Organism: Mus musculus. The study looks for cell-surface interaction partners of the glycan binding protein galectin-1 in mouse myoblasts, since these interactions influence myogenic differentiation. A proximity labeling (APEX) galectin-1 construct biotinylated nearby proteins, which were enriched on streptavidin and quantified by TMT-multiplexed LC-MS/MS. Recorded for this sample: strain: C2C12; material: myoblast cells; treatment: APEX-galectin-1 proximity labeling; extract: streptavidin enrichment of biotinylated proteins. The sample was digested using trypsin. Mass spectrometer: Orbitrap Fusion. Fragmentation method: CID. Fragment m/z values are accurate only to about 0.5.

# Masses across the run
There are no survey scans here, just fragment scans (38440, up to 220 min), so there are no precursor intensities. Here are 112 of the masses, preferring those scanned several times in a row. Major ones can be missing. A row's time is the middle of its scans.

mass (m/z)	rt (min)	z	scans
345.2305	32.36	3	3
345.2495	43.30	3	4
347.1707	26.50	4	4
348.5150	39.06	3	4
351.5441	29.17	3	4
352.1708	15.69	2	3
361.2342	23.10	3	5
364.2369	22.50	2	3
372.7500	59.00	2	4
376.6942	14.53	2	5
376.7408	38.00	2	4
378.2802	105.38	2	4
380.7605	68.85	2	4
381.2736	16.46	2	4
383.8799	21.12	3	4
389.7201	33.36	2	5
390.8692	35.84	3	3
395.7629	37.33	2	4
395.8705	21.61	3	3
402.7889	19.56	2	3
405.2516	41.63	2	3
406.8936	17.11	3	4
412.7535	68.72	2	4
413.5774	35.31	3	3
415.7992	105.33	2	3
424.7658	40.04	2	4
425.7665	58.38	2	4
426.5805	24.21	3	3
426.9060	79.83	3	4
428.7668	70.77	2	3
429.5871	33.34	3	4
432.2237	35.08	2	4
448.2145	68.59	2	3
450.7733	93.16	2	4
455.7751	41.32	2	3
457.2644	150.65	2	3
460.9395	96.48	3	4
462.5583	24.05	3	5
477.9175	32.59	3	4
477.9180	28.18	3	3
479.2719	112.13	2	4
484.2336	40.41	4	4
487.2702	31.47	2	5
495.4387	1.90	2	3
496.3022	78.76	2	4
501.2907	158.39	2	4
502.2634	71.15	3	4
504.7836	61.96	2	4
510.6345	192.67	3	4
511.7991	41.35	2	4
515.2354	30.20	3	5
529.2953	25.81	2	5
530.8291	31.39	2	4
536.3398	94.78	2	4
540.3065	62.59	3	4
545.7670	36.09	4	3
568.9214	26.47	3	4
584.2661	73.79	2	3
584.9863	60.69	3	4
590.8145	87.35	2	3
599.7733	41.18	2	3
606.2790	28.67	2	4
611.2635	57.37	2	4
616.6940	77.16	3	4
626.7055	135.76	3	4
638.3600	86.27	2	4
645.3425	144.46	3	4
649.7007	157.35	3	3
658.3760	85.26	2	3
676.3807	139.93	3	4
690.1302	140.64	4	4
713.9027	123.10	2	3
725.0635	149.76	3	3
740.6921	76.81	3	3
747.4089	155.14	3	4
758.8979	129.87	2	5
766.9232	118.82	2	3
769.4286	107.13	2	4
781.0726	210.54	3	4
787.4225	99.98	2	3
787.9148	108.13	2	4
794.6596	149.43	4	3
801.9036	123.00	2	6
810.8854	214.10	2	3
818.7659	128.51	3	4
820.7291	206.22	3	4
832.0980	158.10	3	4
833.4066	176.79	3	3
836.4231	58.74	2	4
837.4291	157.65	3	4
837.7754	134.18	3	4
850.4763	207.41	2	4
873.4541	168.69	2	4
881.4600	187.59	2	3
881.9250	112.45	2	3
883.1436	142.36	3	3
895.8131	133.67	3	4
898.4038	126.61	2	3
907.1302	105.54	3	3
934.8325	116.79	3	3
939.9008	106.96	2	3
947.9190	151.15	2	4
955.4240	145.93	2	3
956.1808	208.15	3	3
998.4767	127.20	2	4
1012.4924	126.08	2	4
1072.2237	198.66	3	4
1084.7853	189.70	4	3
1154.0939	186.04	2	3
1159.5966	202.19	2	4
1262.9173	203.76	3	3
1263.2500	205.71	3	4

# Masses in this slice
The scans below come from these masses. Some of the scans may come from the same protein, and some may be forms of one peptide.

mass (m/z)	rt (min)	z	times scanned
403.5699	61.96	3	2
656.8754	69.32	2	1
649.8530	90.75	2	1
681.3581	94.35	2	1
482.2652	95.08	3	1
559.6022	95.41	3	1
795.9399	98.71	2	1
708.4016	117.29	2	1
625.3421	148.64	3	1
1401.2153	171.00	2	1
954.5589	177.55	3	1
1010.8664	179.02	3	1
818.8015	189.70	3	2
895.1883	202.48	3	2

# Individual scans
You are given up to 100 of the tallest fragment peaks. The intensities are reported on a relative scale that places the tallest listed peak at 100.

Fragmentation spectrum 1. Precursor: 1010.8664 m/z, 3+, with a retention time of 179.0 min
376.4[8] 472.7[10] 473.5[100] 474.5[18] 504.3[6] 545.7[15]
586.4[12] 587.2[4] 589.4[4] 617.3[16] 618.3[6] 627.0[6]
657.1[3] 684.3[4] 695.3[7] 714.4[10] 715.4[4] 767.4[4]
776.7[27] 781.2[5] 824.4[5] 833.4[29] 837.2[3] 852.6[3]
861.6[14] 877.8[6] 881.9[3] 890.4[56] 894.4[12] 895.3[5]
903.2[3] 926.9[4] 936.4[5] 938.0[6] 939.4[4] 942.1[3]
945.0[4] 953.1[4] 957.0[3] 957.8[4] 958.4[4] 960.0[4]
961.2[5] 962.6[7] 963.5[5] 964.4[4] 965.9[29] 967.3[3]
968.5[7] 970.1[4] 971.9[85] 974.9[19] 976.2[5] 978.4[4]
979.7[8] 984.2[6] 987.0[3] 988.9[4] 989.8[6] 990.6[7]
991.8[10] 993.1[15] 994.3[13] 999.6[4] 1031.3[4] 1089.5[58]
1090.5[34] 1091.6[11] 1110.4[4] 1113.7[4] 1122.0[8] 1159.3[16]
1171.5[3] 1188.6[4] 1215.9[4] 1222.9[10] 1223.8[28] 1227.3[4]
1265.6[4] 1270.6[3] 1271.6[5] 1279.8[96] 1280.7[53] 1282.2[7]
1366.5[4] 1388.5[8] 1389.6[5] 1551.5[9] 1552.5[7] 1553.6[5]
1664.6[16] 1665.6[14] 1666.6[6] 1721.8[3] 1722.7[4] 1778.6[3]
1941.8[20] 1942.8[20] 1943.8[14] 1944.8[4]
Peptide call: (tmt)-FQGLDLNEELYLGGYPDYGAIPK(tmt)
Confidence: very strong, 99%
Protein: Basement membrane-specific heparan sulfate proteoglycan core protein (Hspg2, Q05793)
Peaks accounted for: 376.4 y1, 473.5 y2, 474.5 y2+i, 545.7 y8(2+), 586.4 y3, 587.2 y3+i, 714.4 y5, 715.4 y5+i, 776.7 b11(2+), 833.4 b12(2+), 861.6 b13(2+), 890.4 b14(2+), 971.9 b15(2+), 1089.5 y8, 1090.5 y8+i, 1159.3 b18(2+), 1222.9 b20(2+), 1279.8 b21(2+), 1366.5 y11, 1388.5 b10, 1389.6 b10+i, 1551.5 b11, 1552.5 b11+i, 1664.6 b12, 1665.6 b12+i, 1721.8 b13, 1722.7 b13+i, 1778.6 b14, 1941.8 b15, 1942.8 b15+i

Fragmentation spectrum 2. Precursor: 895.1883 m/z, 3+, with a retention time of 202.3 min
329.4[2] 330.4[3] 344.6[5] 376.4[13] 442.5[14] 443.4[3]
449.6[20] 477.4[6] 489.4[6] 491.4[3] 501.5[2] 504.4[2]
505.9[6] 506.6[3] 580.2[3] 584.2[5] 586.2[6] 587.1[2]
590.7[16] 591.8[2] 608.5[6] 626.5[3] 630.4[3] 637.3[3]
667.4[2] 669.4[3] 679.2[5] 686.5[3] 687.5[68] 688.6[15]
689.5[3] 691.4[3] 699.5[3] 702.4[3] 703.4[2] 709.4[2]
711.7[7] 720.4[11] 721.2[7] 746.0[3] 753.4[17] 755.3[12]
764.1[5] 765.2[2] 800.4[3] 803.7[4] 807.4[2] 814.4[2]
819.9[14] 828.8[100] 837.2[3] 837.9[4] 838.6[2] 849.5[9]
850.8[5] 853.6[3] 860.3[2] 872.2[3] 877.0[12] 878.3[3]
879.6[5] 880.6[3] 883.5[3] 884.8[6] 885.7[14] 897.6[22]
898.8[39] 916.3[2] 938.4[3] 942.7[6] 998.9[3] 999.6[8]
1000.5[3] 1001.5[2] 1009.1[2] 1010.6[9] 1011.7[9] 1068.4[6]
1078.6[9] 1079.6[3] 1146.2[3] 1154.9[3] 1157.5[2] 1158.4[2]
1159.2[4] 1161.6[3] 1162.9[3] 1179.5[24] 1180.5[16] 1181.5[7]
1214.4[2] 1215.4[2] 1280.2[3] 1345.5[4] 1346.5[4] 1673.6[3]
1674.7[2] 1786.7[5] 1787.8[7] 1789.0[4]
Peptide call: (tmt)-VIPYFTQTPYSFLPLPTIK(tmt)
Confidence: very strong, 99%
Protein: Basement membrane-specific heparan sulfate proteoglycan core protein (Hspg2, Q05793)
Peaks accounted for: 329.4 b1, 376.4 y1, 442.5 b2, 443.4 b2+i, 449.6 y6(2+), 489.4 y2, 590.7 b8(2+) or y3, 669.4 y4-H2O, 687.5 y4, 688.6 y4+i, 702.4 b4, 720.4 b10(2+), 753.4 y11(2+), 755.3 b11-H2O(2+) or b11-NH3(2+), 800.4 y5, 803.7 y12(2+), 828.8 b12-H2O(2+), 849.5 b5, 879.6 y6-H2O, 897.6 y6, 1010.6 y7, 1078.6 b7, 1079.6 b7+i, 1161.6 b8-H2O, 1179.5 b8, 1180.5 b8+i

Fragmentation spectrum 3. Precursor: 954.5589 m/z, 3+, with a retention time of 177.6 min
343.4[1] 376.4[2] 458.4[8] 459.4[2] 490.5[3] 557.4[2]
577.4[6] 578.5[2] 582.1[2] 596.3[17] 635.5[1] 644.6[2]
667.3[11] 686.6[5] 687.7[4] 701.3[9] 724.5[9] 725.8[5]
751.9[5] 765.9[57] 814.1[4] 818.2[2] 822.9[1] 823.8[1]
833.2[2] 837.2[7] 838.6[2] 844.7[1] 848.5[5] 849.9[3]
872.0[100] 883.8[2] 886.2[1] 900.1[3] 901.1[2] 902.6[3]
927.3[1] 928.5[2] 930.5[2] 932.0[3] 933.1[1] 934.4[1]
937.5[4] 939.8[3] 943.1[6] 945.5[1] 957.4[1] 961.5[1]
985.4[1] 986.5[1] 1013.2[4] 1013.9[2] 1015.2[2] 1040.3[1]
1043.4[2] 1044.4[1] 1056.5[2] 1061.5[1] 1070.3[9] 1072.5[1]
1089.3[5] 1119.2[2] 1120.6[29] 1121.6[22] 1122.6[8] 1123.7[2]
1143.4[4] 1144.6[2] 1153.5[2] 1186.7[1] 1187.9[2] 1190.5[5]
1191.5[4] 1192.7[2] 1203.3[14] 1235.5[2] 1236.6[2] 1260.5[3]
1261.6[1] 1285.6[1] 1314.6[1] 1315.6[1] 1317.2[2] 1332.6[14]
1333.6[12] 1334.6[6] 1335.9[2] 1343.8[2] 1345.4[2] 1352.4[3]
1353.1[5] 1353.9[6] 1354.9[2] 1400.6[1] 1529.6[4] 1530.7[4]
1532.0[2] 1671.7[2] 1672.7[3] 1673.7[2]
Peptide call: (tmt)-LDVEFK(tmt)PLEPN(deam)GILLFSGGK(tmt)
Confidence: strong, 95%
Protein: Basement membrane-specific heparan sulfate proteoglycan core protein (Hspg2, Q05793)
Peaks accounted for: 458.4 b2, 459.4 b2+i, 490.5 y3, 577.4 y4, 578.5 y4+i, 596.3 b6(2+), 667.3 y11(2+), 686.6 b4, 701.3 b8(2+), 724.5 y5, 765.9 b9(2+), 814.1 b10(2+), 900.1 b12(2+), 1013.2 b14(2+), 1120.6 y9, 1121.6 y9+i, 1143.4 b16(2+), 1260.5 y19(2+), 1332.6 y11, 1333.6 y11+i

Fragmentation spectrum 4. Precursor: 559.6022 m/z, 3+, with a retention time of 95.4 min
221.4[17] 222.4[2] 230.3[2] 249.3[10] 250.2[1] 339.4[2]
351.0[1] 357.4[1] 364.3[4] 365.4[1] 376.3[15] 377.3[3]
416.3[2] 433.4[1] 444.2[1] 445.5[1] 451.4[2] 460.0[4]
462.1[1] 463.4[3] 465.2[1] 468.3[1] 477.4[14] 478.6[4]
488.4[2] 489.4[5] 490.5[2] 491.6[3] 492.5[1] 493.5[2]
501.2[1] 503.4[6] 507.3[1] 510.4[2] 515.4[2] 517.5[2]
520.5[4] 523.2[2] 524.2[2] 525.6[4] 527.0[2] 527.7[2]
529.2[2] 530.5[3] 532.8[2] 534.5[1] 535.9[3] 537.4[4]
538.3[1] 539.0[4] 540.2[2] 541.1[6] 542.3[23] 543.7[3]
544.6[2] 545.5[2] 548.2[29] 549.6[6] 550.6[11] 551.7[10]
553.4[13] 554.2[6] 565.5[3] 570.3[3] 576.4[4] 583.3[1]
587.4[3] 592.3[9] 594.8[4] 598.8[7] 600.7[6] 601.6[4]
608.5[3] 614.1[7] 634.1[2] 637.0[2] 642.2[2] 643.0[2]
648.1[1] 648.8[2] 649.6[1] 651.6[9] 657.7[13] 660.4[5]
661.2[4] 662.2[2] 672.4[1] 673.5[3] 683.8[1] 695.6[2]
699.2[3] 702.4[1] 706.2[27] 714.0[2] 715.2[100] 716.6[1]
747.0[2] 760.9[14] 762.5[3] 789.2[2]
Peptide call: TFDSSC(cam)HFFATK(tmt)
Confidence: very strong, 99%
Protein: SPARC (Sparc, P07214)
Peaks accounted for: 249.3 b2, 364.3 b3, 365.4 b3+i, 376.3 y1, 377.3 y1+i, 451.4 b4, 477.4 y2, 651.6 b11(2+), 657.7 y9(2+), 695.6 y4, 706.2 y10-H2O(2+), 715.2 y10(2+)

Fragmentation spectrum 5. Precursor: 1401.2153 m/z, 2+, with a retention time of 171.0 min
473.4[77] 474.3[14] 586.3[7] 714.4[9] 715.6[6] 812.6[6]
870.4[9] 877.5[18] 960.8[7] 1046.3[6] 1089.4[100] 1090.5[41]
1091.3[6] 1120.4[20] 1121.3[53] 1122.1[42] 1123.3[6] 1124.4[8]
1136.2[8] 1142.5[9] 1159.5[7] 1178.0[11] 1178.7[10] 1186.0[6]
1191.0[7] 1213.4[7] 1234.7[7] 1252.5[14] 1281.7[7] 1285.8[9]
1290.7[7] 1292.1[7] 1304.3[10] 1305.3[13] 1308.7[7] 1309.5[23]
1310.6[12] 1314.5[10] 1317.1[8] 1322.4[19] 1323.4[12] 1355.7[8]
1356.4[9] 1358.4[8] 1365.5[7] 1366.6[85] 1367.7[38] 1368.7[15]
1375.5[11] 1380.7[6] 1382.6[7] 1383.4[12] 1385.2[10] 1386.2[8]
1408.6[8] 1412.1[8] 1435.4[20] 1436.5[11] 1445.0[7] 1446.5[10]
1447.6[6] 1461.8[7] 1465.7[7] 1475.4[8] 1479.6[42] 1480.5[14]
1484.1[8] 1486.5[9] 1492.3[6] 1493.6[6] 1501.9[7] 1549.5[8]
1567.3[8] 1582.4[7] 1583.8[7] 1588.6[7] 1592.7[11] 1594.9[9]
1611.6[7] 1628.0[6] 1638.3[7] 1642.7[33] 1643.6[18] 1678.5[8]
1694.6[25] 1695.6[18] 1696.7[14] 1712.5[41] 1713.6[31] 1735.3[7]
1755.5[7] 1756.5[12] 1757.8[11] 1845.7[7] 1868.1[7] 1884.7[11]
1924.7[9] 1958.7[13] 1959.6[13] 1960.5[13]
Compared with scan 1, this peptide measures about 229.16 Da lighter. The peaks in common include scan 1's y3, y5, y8 and y11. Moved by the same mass: that scan's b10 to 1159.5, b11 to 1322.4, b12 to 1435.4, b14 to 1549.5, b15 to 1712.5.
Peptide call: FQGLDLNEELYLGGYPDYGAIPK(tmt)
Confidence: very strong, 99%
Protein: Basement membrane-specific heparan sulfate proteoglycan core protein (Hspg2, Q05793)
Peaks accounted for: 586.3 y3, 714.4 y5, 877.5 y6, 1046.3 b9, 1089.4 y8, 1090.5 y8+i, 1121.3 y18(2+), 1159.5 b10, 1178.7 y19(2+), 1252.5 y9, 1305.3 b11-NH3, 1309.5 y10, 1310.6 y10+i, 1322.4 b11, 1323.4 b11+i, 1366.6 y11, 1367.7 y11+i, 1435.4 b12, 1436.5 b12+i, 1461.8 y12-H2O, 1479.6 y12, 1480.5 y12+i, 1549.5 b14, 1642.7 y13, 1643.6 y13+i, 1694.6 b15-H2O, 1712.5 b15, 1713.6 b15+i, 1884.7 y15, 1924.7 b17

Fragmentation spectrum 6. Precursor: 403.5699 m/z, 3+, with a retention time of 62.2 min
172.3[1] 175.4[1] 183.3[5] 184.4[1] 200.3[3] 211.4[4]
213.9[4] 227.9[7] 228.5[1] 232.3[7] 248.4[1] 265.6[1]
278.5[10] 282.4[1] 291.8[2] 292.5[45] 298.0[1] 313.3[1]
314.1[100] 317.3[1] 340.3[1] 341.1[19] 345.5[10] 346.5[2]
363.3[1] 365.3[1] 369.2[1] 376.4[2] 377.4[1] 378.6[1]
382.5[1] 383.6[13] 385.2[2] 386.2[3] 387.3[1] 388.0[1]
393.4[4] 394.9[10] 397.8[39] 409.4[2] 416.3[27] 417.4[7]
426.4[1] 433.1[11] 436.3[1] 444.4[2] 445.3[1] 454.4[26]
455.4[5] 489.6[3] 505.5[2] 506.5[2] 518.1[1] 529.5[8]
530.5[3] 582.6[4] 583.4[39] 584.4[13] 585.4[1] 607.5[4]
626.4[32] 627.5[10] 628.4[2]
Peptide call: (tmt)-SHEPLALGR
Confidence: very strong, 99%
Protein: Basement membrane-specific heparan sulfate proteoglycan core protein (Hspg2, Q05793)
Peaks accounted for: 227.9 b2(2+), 232.3 y2, 292.5 b3(2+), 314.1 y6(2+), 341.1 b4(2+), 345.5 y3, 416.3 y4, 417.4 y4+i, 433.1 b6(2+), 454.4 b2, 455.4 b2+i, 489.6 b7(2+), 529.5 y5, 530.5 y5+i, 583.4 b3, 584.4 b3+i, 626.4 y6, 627.5 y6+i

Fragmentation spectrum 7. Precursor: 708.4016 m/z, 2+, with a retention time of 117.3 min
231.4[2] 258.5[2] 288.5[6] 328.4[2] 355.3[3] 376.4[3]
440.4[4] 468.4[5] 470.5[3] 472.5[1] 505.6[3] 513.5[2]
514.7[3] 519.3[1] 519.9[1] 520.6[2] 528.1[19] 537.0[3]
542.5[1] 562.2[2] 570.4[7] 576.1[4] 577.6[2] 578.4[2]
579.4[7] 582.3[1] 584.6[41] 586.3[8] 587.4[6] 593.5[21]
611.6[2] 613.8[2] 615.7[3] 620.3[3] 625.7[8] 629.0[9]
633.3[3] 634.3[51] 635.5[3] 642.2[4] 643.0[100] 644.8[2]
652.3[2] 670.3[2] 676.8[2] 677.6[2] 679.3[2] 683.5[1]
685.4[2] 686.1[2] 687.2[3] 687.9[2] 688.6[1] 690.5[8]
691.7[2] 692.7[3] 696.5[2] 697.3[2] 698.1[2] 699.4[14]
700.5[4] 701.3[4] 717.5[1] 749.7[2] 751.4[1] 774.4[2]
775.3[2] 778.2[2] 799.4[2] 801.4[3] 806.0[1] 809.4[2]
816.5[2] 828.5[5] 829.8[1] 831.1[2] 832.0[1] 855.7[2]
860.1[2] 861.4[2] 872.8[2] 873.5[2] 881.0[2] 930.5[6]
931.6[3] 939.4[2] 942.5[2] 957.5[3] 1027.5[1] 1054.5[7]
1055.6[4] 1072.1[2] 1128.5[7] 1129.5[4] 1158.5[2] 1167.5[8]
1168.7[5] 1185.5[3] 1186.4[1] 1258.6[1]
Peptide call: EQDINK(tmt)DLVI
Confidence: strong, 95%
Protein: SPARC (Sparc, P07214)
Peaks accounted for: 231.4 y2, 528.1 b7-H2O(2+) or b7-NH3(2+), 584.6 b8-H2O(2+), 593.5 b8(2+), 643.0 b9(2+), 699.4 p-H2O(2+), 930.5 y6, 931.6 y6+i, 939.4 b6-H2O, 957.5 b6, 1054.5 b7-H2O, 1167.5 b8-H2O, 1185.5 b8, 1186.4 b8+i

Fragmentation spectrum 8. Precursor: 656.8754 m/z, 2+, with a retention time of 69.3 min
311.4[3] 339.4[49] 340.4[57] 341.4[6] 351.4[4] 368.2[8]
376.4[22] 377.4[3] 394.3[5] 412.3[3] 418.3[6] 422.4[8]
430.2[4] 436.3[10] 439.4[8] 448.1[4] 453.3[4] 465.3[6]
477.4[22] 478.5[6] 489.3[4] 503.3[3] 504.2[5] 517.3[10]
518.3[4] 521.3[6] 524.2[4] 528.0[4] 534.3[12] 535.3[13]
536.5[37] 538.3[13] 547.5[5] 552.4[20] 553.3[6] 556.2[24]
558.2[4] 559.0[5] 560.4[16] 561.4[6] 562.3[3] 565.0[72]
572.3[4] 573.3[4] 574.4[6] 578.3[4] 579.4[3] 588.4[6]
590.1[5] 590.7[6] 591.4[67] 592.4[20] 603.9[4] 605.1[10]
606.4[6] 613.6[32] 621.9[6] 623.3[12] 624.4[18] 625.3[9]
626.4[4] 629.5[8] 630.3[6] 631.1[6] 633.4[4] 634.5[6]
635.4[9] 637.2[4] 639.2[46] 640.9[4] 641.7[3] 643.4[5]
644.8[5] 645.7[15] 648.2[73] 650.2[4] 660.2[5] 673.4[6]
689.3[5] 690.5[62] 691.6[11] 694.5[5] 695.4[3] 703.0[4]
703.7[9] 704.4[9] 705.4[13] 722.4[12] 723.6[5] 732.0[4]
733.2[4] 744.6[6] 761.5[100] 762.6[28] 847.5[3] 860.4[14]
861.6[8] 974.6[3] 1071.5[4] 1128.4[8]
Peptide call: SPGPNVAVNTK(tmt)
Confidence: very strong, 99%
Protein: Basement membrane-specific heparan sulfate proteoglycan core protein (Hspg2, Q05793)
Peaks accounted for: 339.4 b4, 376.4 y1, 377.4 y1+i, 436.3 b5-NH3, 453.3 b5, 477.4 y2, 478.5 y2+i, 534.3 b6-H2O, 535.3 b6-NH3, 536.5 y8(2+), 552.4 b6, 553.3 b6+i, 565.0 y9(2+), 574.4 y3-NH3, 591.4 y3, 592.4 y3+i, 613.6 y10(2+), 623.3 b7, 648.2 p-H2O(2+), 690.5 y4, 691.6 y4+i, 704.4 b8-H2O, 705.4 b8-NH3, 722.4 b8, 744.6 y5-NH3, 761.5 y5, 762.6 y5+i, 974.6 y7

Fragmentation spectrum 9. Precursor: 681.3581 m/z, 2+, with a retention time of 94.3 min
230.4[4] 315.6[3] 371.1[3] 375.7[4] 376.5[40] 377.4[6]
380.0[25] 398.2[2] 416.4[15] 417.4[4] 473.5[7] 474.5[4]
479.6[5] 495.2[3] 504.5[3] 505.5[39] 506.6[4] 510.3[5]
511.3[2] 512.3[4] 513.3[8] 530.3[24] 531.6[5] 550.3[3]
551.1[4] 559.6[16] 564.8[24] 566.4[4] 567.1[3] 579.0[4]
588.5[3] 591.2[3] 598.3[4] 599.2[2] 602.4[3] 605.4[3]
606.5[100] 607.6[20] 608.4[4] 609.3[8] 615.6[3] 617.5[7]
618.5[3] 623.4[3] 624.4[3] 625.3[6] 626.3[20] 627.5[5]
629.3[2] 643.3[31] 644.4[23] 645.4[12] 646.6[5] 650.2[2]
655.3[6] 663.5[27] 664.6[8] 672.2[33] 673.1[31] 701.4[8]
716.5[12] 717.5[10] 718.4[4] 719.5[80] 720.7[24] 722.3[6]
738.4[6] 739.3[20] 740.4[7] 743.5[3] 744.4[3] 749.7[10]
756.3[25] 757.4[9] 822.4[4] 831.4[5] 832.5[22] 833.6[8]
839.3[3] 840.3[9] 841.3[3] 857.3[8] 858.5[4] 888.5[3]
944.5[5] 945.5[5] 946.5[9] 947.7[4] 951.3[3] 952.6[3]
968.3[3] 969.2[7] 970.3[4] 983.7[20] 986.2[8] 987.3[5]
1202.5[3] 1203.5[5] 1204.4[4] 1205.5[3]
Peptide call: DEGNNLLTEK(tmt)
Confidence: very strong, 99%
Protein: SPARC (Sparc, P07214)
Peaks accounted for: 376.5 y1, 377.4 y1+i, 398.2 b4-H2O, 416.4 b4, 417.4 b4+i, 505.5 y2, 506.6 y2+i, 512.3 b5-H2O, 513.3 b5-NH3, 530.3 b5, 559.6 y8(2+), 588.5 y3-H2O, 606.5 y3, 607.6 y3+i, 625.3 b6-H2O, 626.3 b6-NH3, 643.3 b6, 672.2 p-H2O(2+), 719.5 y4, 738.4 b7-H2O, 739.3 b7-NH3, 740.4 b7-NH3+i, 756.3 b7, 757.4 b7+i, 832.5 y5, 833.6 y5+i, 946.5 y6, 947.7 y6+i

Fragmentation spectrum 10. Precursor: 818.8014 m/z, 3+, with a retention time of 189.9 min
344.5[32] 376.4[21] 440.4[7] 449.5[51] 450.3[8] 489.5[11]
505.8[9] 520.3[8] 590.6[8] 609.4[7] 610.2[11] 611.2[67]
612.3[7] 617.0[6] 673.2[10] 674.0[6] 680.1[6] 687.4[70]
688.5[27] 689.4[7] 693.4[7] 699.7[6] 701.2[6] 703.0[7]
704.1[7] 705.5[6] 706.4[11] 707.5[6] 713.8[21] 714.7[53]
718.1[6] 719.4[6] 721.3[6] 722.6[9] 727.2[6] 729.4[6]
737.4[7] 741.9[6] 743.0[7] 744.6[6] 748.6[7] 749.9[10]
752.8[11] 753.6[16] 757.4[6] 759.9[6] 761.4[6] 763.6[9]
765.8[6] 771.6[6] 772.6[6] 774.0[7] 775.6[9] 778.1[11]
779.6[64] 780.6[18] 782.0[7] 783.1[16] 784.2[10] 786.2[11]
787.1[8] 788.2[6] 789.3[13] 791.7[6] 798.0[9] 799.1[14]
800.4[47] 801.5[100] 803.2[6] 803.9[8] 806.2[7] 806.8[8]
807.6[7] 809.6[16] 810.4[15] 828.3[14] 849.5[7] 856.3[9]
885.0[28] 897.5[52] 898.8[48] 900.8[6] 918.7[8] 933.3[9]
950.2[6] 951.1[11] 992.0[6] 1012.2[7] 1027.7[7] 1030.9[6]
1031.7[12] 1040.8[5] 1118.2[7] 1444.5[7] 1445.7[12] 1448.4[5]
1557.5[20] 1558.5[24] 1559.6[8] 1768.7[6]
Against scan 2, the neutral mass is about 229.16 Da lighter. The peaks in common include that scan's y1, y2, y4, y5, y6, y6(2+) and y12(2+). Shifted by that mass: scan 2's b7 to 849.5, b8 to 950.2.
Peptide call: VIPYFTQTPYSFLPLPTIK(tmt)
Confidence: very strong, 99%
Protein: Basement membrane-specific heparan sulfate proteoglycan core protein (Hspg2, Q05793)
Peaks accounted for: 344.5 y4(2+), 376.4 y1, 449.5 y6(2+), 489.5 y2, 505.8 y7(2+), 687.4 y4, 688.5 y4+i, 713.8 b12-H2O(2+), 721.3 b6, 752.8 y11(2+), 779.6 b13(2+), 800.4 y5, 803.9 y12(2+), 828.3 b14(2+), 849.5 b7, 885.0 b15(2+), 897.5 y6, 933.3 b16(2+) or b8-NH3, 950.2 b8, 1444.5 b12, 1557.5 b13, 1558.5 b13+i

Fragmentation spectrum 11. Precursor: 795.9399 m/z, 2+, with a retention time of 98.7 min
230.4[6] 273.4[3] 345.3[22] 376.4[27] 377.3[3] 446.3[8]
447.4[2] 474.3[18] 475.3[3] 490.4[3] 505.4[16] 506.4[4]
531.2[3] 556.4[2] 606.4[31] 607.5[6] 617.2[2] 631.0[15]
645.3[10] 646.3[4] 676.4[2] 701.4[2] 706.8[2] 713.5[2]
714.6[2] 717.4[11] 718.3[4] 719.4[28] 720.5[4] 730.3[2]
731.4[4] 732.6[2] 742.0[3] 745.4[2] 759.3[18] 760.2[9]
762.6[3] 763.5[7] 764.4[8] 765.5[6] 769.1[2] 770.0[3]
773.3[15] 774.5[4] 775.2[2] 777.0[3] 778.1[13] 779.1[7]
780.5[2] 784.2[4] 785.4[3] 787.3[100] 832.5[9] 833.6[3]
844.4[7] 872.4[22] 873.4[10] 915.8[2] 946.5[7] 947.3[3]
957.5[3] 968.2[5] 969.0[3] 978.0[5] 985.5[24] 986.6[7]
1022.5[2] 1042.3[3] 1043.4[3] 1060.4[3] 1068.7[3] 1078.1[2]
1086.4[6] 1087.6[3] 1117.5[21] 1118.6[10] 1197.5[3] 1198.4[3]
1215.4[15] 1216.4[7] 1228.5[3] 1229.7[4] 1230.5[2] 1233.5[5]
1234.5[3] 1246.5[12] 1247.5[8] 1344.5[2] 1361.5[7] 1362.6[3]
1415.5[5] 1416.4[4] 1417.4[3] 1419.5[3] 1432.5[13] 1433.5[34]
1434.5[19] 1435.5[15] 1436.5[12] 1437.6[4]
Against scan 9, this peptide measures about 229.16 Da heavier. Shared peaks include that scan's y1, y2, y3, y4, y5 and y6. Moved by the same mass: that scan's b4 to 645.3, b5 to 759.3, b6 to 872.4, b7 to 985.5.
Peptide call: (tmt)-DEGNNLLTEK(tmt)
Confidence: very strong, 99%
Protein: SPARC (Sparc, P07214)
Peaks accounted for: 345.3 b1, 376.4 y1, 377.3 y1+i, 446.3 a2, 474.3 b2, 475.3 b2+i, 505.4 y2, 506.4 y2+i, 531.2 b3, 606.4 y3, 607.5 y3+i, 645.3 b4, 646.3 b4+i, 701.4 y4-H2O, 719.4 y4, 720.5 y4+i, 759.3 b5, 760.2 b5+i, 787.3 p-H2O(2+), 832.5 y5, 833.6 y5+i, 872.4 b6, 873.4 b6+i, 946.5 y6, 985.5 b7, 986.6 b7+i, 1068.7 b8-H2O, 1086.4 b8, 1087.6 b8+i, 1117.5 y8, 1118.6 y8+i, 1215.4 b9, 1216.4 b9+i, 1229.7 y9-NH3, 1246.5 y9, 1247.5 y9+i

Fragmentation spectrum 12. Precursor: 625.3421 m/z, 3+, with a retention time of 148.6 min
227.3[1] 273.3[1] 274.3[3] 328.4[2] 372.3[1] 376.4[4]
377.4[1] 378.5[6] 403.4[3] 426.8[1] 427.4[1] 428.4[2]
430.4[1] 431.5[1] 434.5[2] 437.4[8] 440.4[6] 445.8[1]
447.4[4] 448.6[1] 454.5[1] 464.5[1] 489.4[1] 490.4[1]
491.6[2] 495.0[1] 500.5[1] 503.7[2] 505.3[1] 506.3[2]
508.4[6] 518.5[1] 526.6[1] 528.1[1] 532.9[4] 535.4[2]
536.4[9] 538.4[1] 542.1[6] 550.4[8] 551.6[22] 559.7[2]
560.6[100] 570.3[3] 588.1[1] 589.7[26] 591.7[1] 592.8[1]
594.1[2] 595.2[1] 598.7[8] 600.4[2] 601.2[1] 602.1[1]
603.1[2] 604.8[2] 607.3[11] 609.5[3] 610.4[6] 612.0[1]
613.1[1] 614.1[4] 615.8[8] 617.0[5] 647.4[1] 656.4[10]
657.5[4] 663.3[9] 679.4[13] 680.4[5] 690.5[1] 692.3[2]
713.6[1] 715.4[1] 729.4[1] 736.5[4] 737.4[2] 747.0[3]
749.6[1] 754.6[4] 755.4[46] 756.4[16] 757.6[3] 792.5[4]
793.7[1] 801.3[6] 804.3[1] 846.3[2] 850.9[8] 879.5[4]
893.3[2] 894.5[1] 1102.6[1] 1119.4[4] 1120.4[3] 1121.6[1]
Peptide call: (tmt)-SLPEVPETIEFEVR
Confidence: very strong, 99%
Protein: Basement membrane-specific heparan sulfate proteoglycan core protein (Hspg2, Q05793)
Peaks accounted for: 274.3 y2, 403.4 y3, 447.4 y7(2+), 532.9 b8-H2O(2+), 550.4 y4, 551.6 y9-H2O(2+) or y9-NH3(2+), 560.6 y9(2+), 589.7 b9-H2O(2+) or b9-NH3(2+), 598.7 b9(2+), 656.4 b4, 657.5 b4+i, 663.3 b10(2+), 679.4 y5, 680.4 y5+i, 736.5 b11(2+), 755.4 b5, 756.4 b5+i, 792.5 y6, 793.7 y6+i, 850.9 b13(2+), 893.3 y7, 894.5 y7+i

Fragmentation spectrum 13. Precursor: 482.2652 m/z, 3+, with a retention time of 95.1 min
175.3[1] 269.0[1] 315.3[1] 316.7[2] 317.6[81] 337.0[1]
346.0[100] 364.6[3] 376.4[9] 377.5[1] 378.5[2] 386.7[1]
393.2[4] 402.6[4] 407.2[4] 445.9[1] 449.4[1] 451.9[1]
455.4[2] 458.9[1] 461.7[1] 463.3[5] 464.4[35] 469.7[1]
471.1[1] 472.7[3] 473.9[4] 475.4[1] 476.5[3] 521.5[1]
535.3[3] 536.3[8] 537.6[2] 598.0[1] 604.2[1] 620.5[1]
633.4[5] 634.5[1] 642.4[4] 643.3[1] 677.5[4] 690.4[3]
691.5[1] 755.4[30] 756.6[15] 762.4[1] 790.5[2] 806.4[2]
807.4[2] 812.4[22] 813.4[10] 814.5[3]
Peptide call: LHLDYIGPC(cam)K(tmt)
Confidence: very strong, 99%
Protein: SPARC (Sparc, P07214)
Peaks accounted for: 317.6 y3(2+), 346.0 y4(2+), 376.4 y1, 377.5 y1+i, 455.4 b8(2+), 535.3 b9(2+), 536.3 y2, 633.4 y3, 634.5 y3+i, 642.4 b5, 643.3 b5+i, 690.4 y4, 691.5 y4+i, 755.4 b6, 812.4 b7, 813.4 b7+i

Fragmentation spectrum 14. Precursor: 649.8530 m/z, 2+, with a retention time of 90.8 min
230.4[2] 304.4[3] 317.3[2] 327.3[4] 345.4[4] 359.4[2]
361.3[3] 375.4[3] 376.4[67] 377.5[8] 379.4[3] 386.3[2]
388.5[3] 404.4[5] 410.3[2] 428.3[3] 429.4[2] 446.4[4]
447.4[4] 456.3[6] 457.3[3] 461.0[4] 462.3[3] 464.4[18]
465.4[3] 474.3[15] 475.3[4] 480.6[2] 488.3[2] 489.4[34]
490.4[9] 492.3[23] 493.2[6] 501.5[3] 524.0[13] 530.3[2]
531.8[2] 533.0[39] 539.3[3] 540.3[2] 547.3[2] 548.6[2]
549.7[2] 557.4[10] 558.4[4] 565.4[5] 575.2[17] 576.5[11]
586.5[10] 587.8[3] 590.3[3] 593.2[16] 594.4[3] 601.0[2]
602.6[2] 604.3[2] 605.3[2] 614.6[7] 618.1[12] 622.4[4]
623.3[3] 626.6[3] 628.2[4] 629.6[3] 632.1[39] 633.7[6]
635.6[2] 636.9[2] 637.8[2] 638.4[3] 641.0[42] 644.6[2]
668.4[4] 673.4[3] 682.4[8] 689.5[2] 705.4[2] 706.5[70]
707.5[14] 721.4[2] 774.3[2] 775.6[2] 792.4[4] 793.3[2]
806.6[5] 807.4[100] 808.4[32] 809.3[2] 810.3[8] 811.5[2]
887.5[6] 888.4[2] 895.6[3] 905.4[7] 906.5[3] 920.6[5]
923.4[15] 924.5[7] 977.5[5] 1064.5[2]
Peptide call: FSSGITGC(cam)IK(tmt)
Confidence: very strong, 99%
Protein: Basement membrane-specific heparan sulfate proteoglycan core protein (Hspg2, Q05793)
Peaks accounted for: 376.4 y1, 377.5 y1+i, 464.4 a5, 474.3 b5-H2O, 475.3 b5-H2O+i, 489.4 y2, 490.4 y2+i, 492.3 b5, 493.2 b5+i, 524.0 y8-H2O(2+), 533.0 y8(2+), 575.2 b6-H2O, 576.5 y9(2+), 593.2 b6, 641.0 p-H2O(2+), 706.5 y4, 707.5 y4+i, 792.4 b8-H2O, 793.3 b8-H2O+i, 807.4 y5, 808.4 y5+i, 810.3 b8, 811.5 b8+i, 905.4 b9-H2O, 906.5 b9-H2O+i, 920.6 y6, 923.4 b9, 924.5 b9+i, 977.5 y7

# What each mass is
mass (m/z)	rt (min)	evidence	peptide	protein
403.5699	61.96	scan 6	(tmt)-SHEPLALGR	Hspg2
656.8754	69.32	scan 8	SPGPNVAVNTK(tmt)	Hspg2
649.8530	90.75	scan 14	FSSGITGC(cam)IK(tmt)	Hspg2
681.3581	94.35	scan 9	DEGNNLLTEK(tmt)	Sparc
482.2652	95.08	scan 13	LHLDYIGPC(cam)K(tmt)	Sparc
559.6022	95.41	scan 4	TFDSSC(cam)HFFATK(tmt)	Sparc
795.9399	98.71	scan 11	(tmt)-DEGNNLLTEK(tmt)	Sparc
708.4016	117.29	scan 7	EQDINK(tmt)DLVI	Sparc
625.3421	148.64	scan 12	(tmt)-SLPEVPETIEFEVR	Hspg2
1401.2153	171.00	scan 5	FQGLDLNEELYLGGYPDYGAIPK(tmt)	Hspg2
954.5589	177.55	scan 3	(tmt)-LDVEFK(tmt)PLEPN(deam)GILLFSGGK(tmt)	Hspg2
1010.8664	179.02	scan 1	(tmt)-FQGLDLNEELYLGGYPDYGAIPK(tmt)	Hspg2
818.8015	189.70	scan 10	VIPYFTQTPYSFLPLPTIK(tmt)	Hspg2
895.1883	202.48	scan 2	(tmt)-VIPYFTQTPYSFLPLPTIK(tmt)	Hspg2

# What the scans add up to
- Scans 1, 2, 3, 5, 6, 8, 10, 12 and 14: 7 peptides of Basement membrane-specific heparan sulfate proteoglycan core protein (Hspg2, Q05793). These scans cover residues 2983-3001, 3105-3127, 3270-3289, 3321-3329, 3539-3552, 3635-3645 and 3664-3673 of its 3707 residues.
- Scans 4, 7, 9, 11 and 13: 4 peptides of SPARC (Sparc, P07214). These scans cover residues 117-128, 140-149, 181-190 and 293-302 of its 302 residues.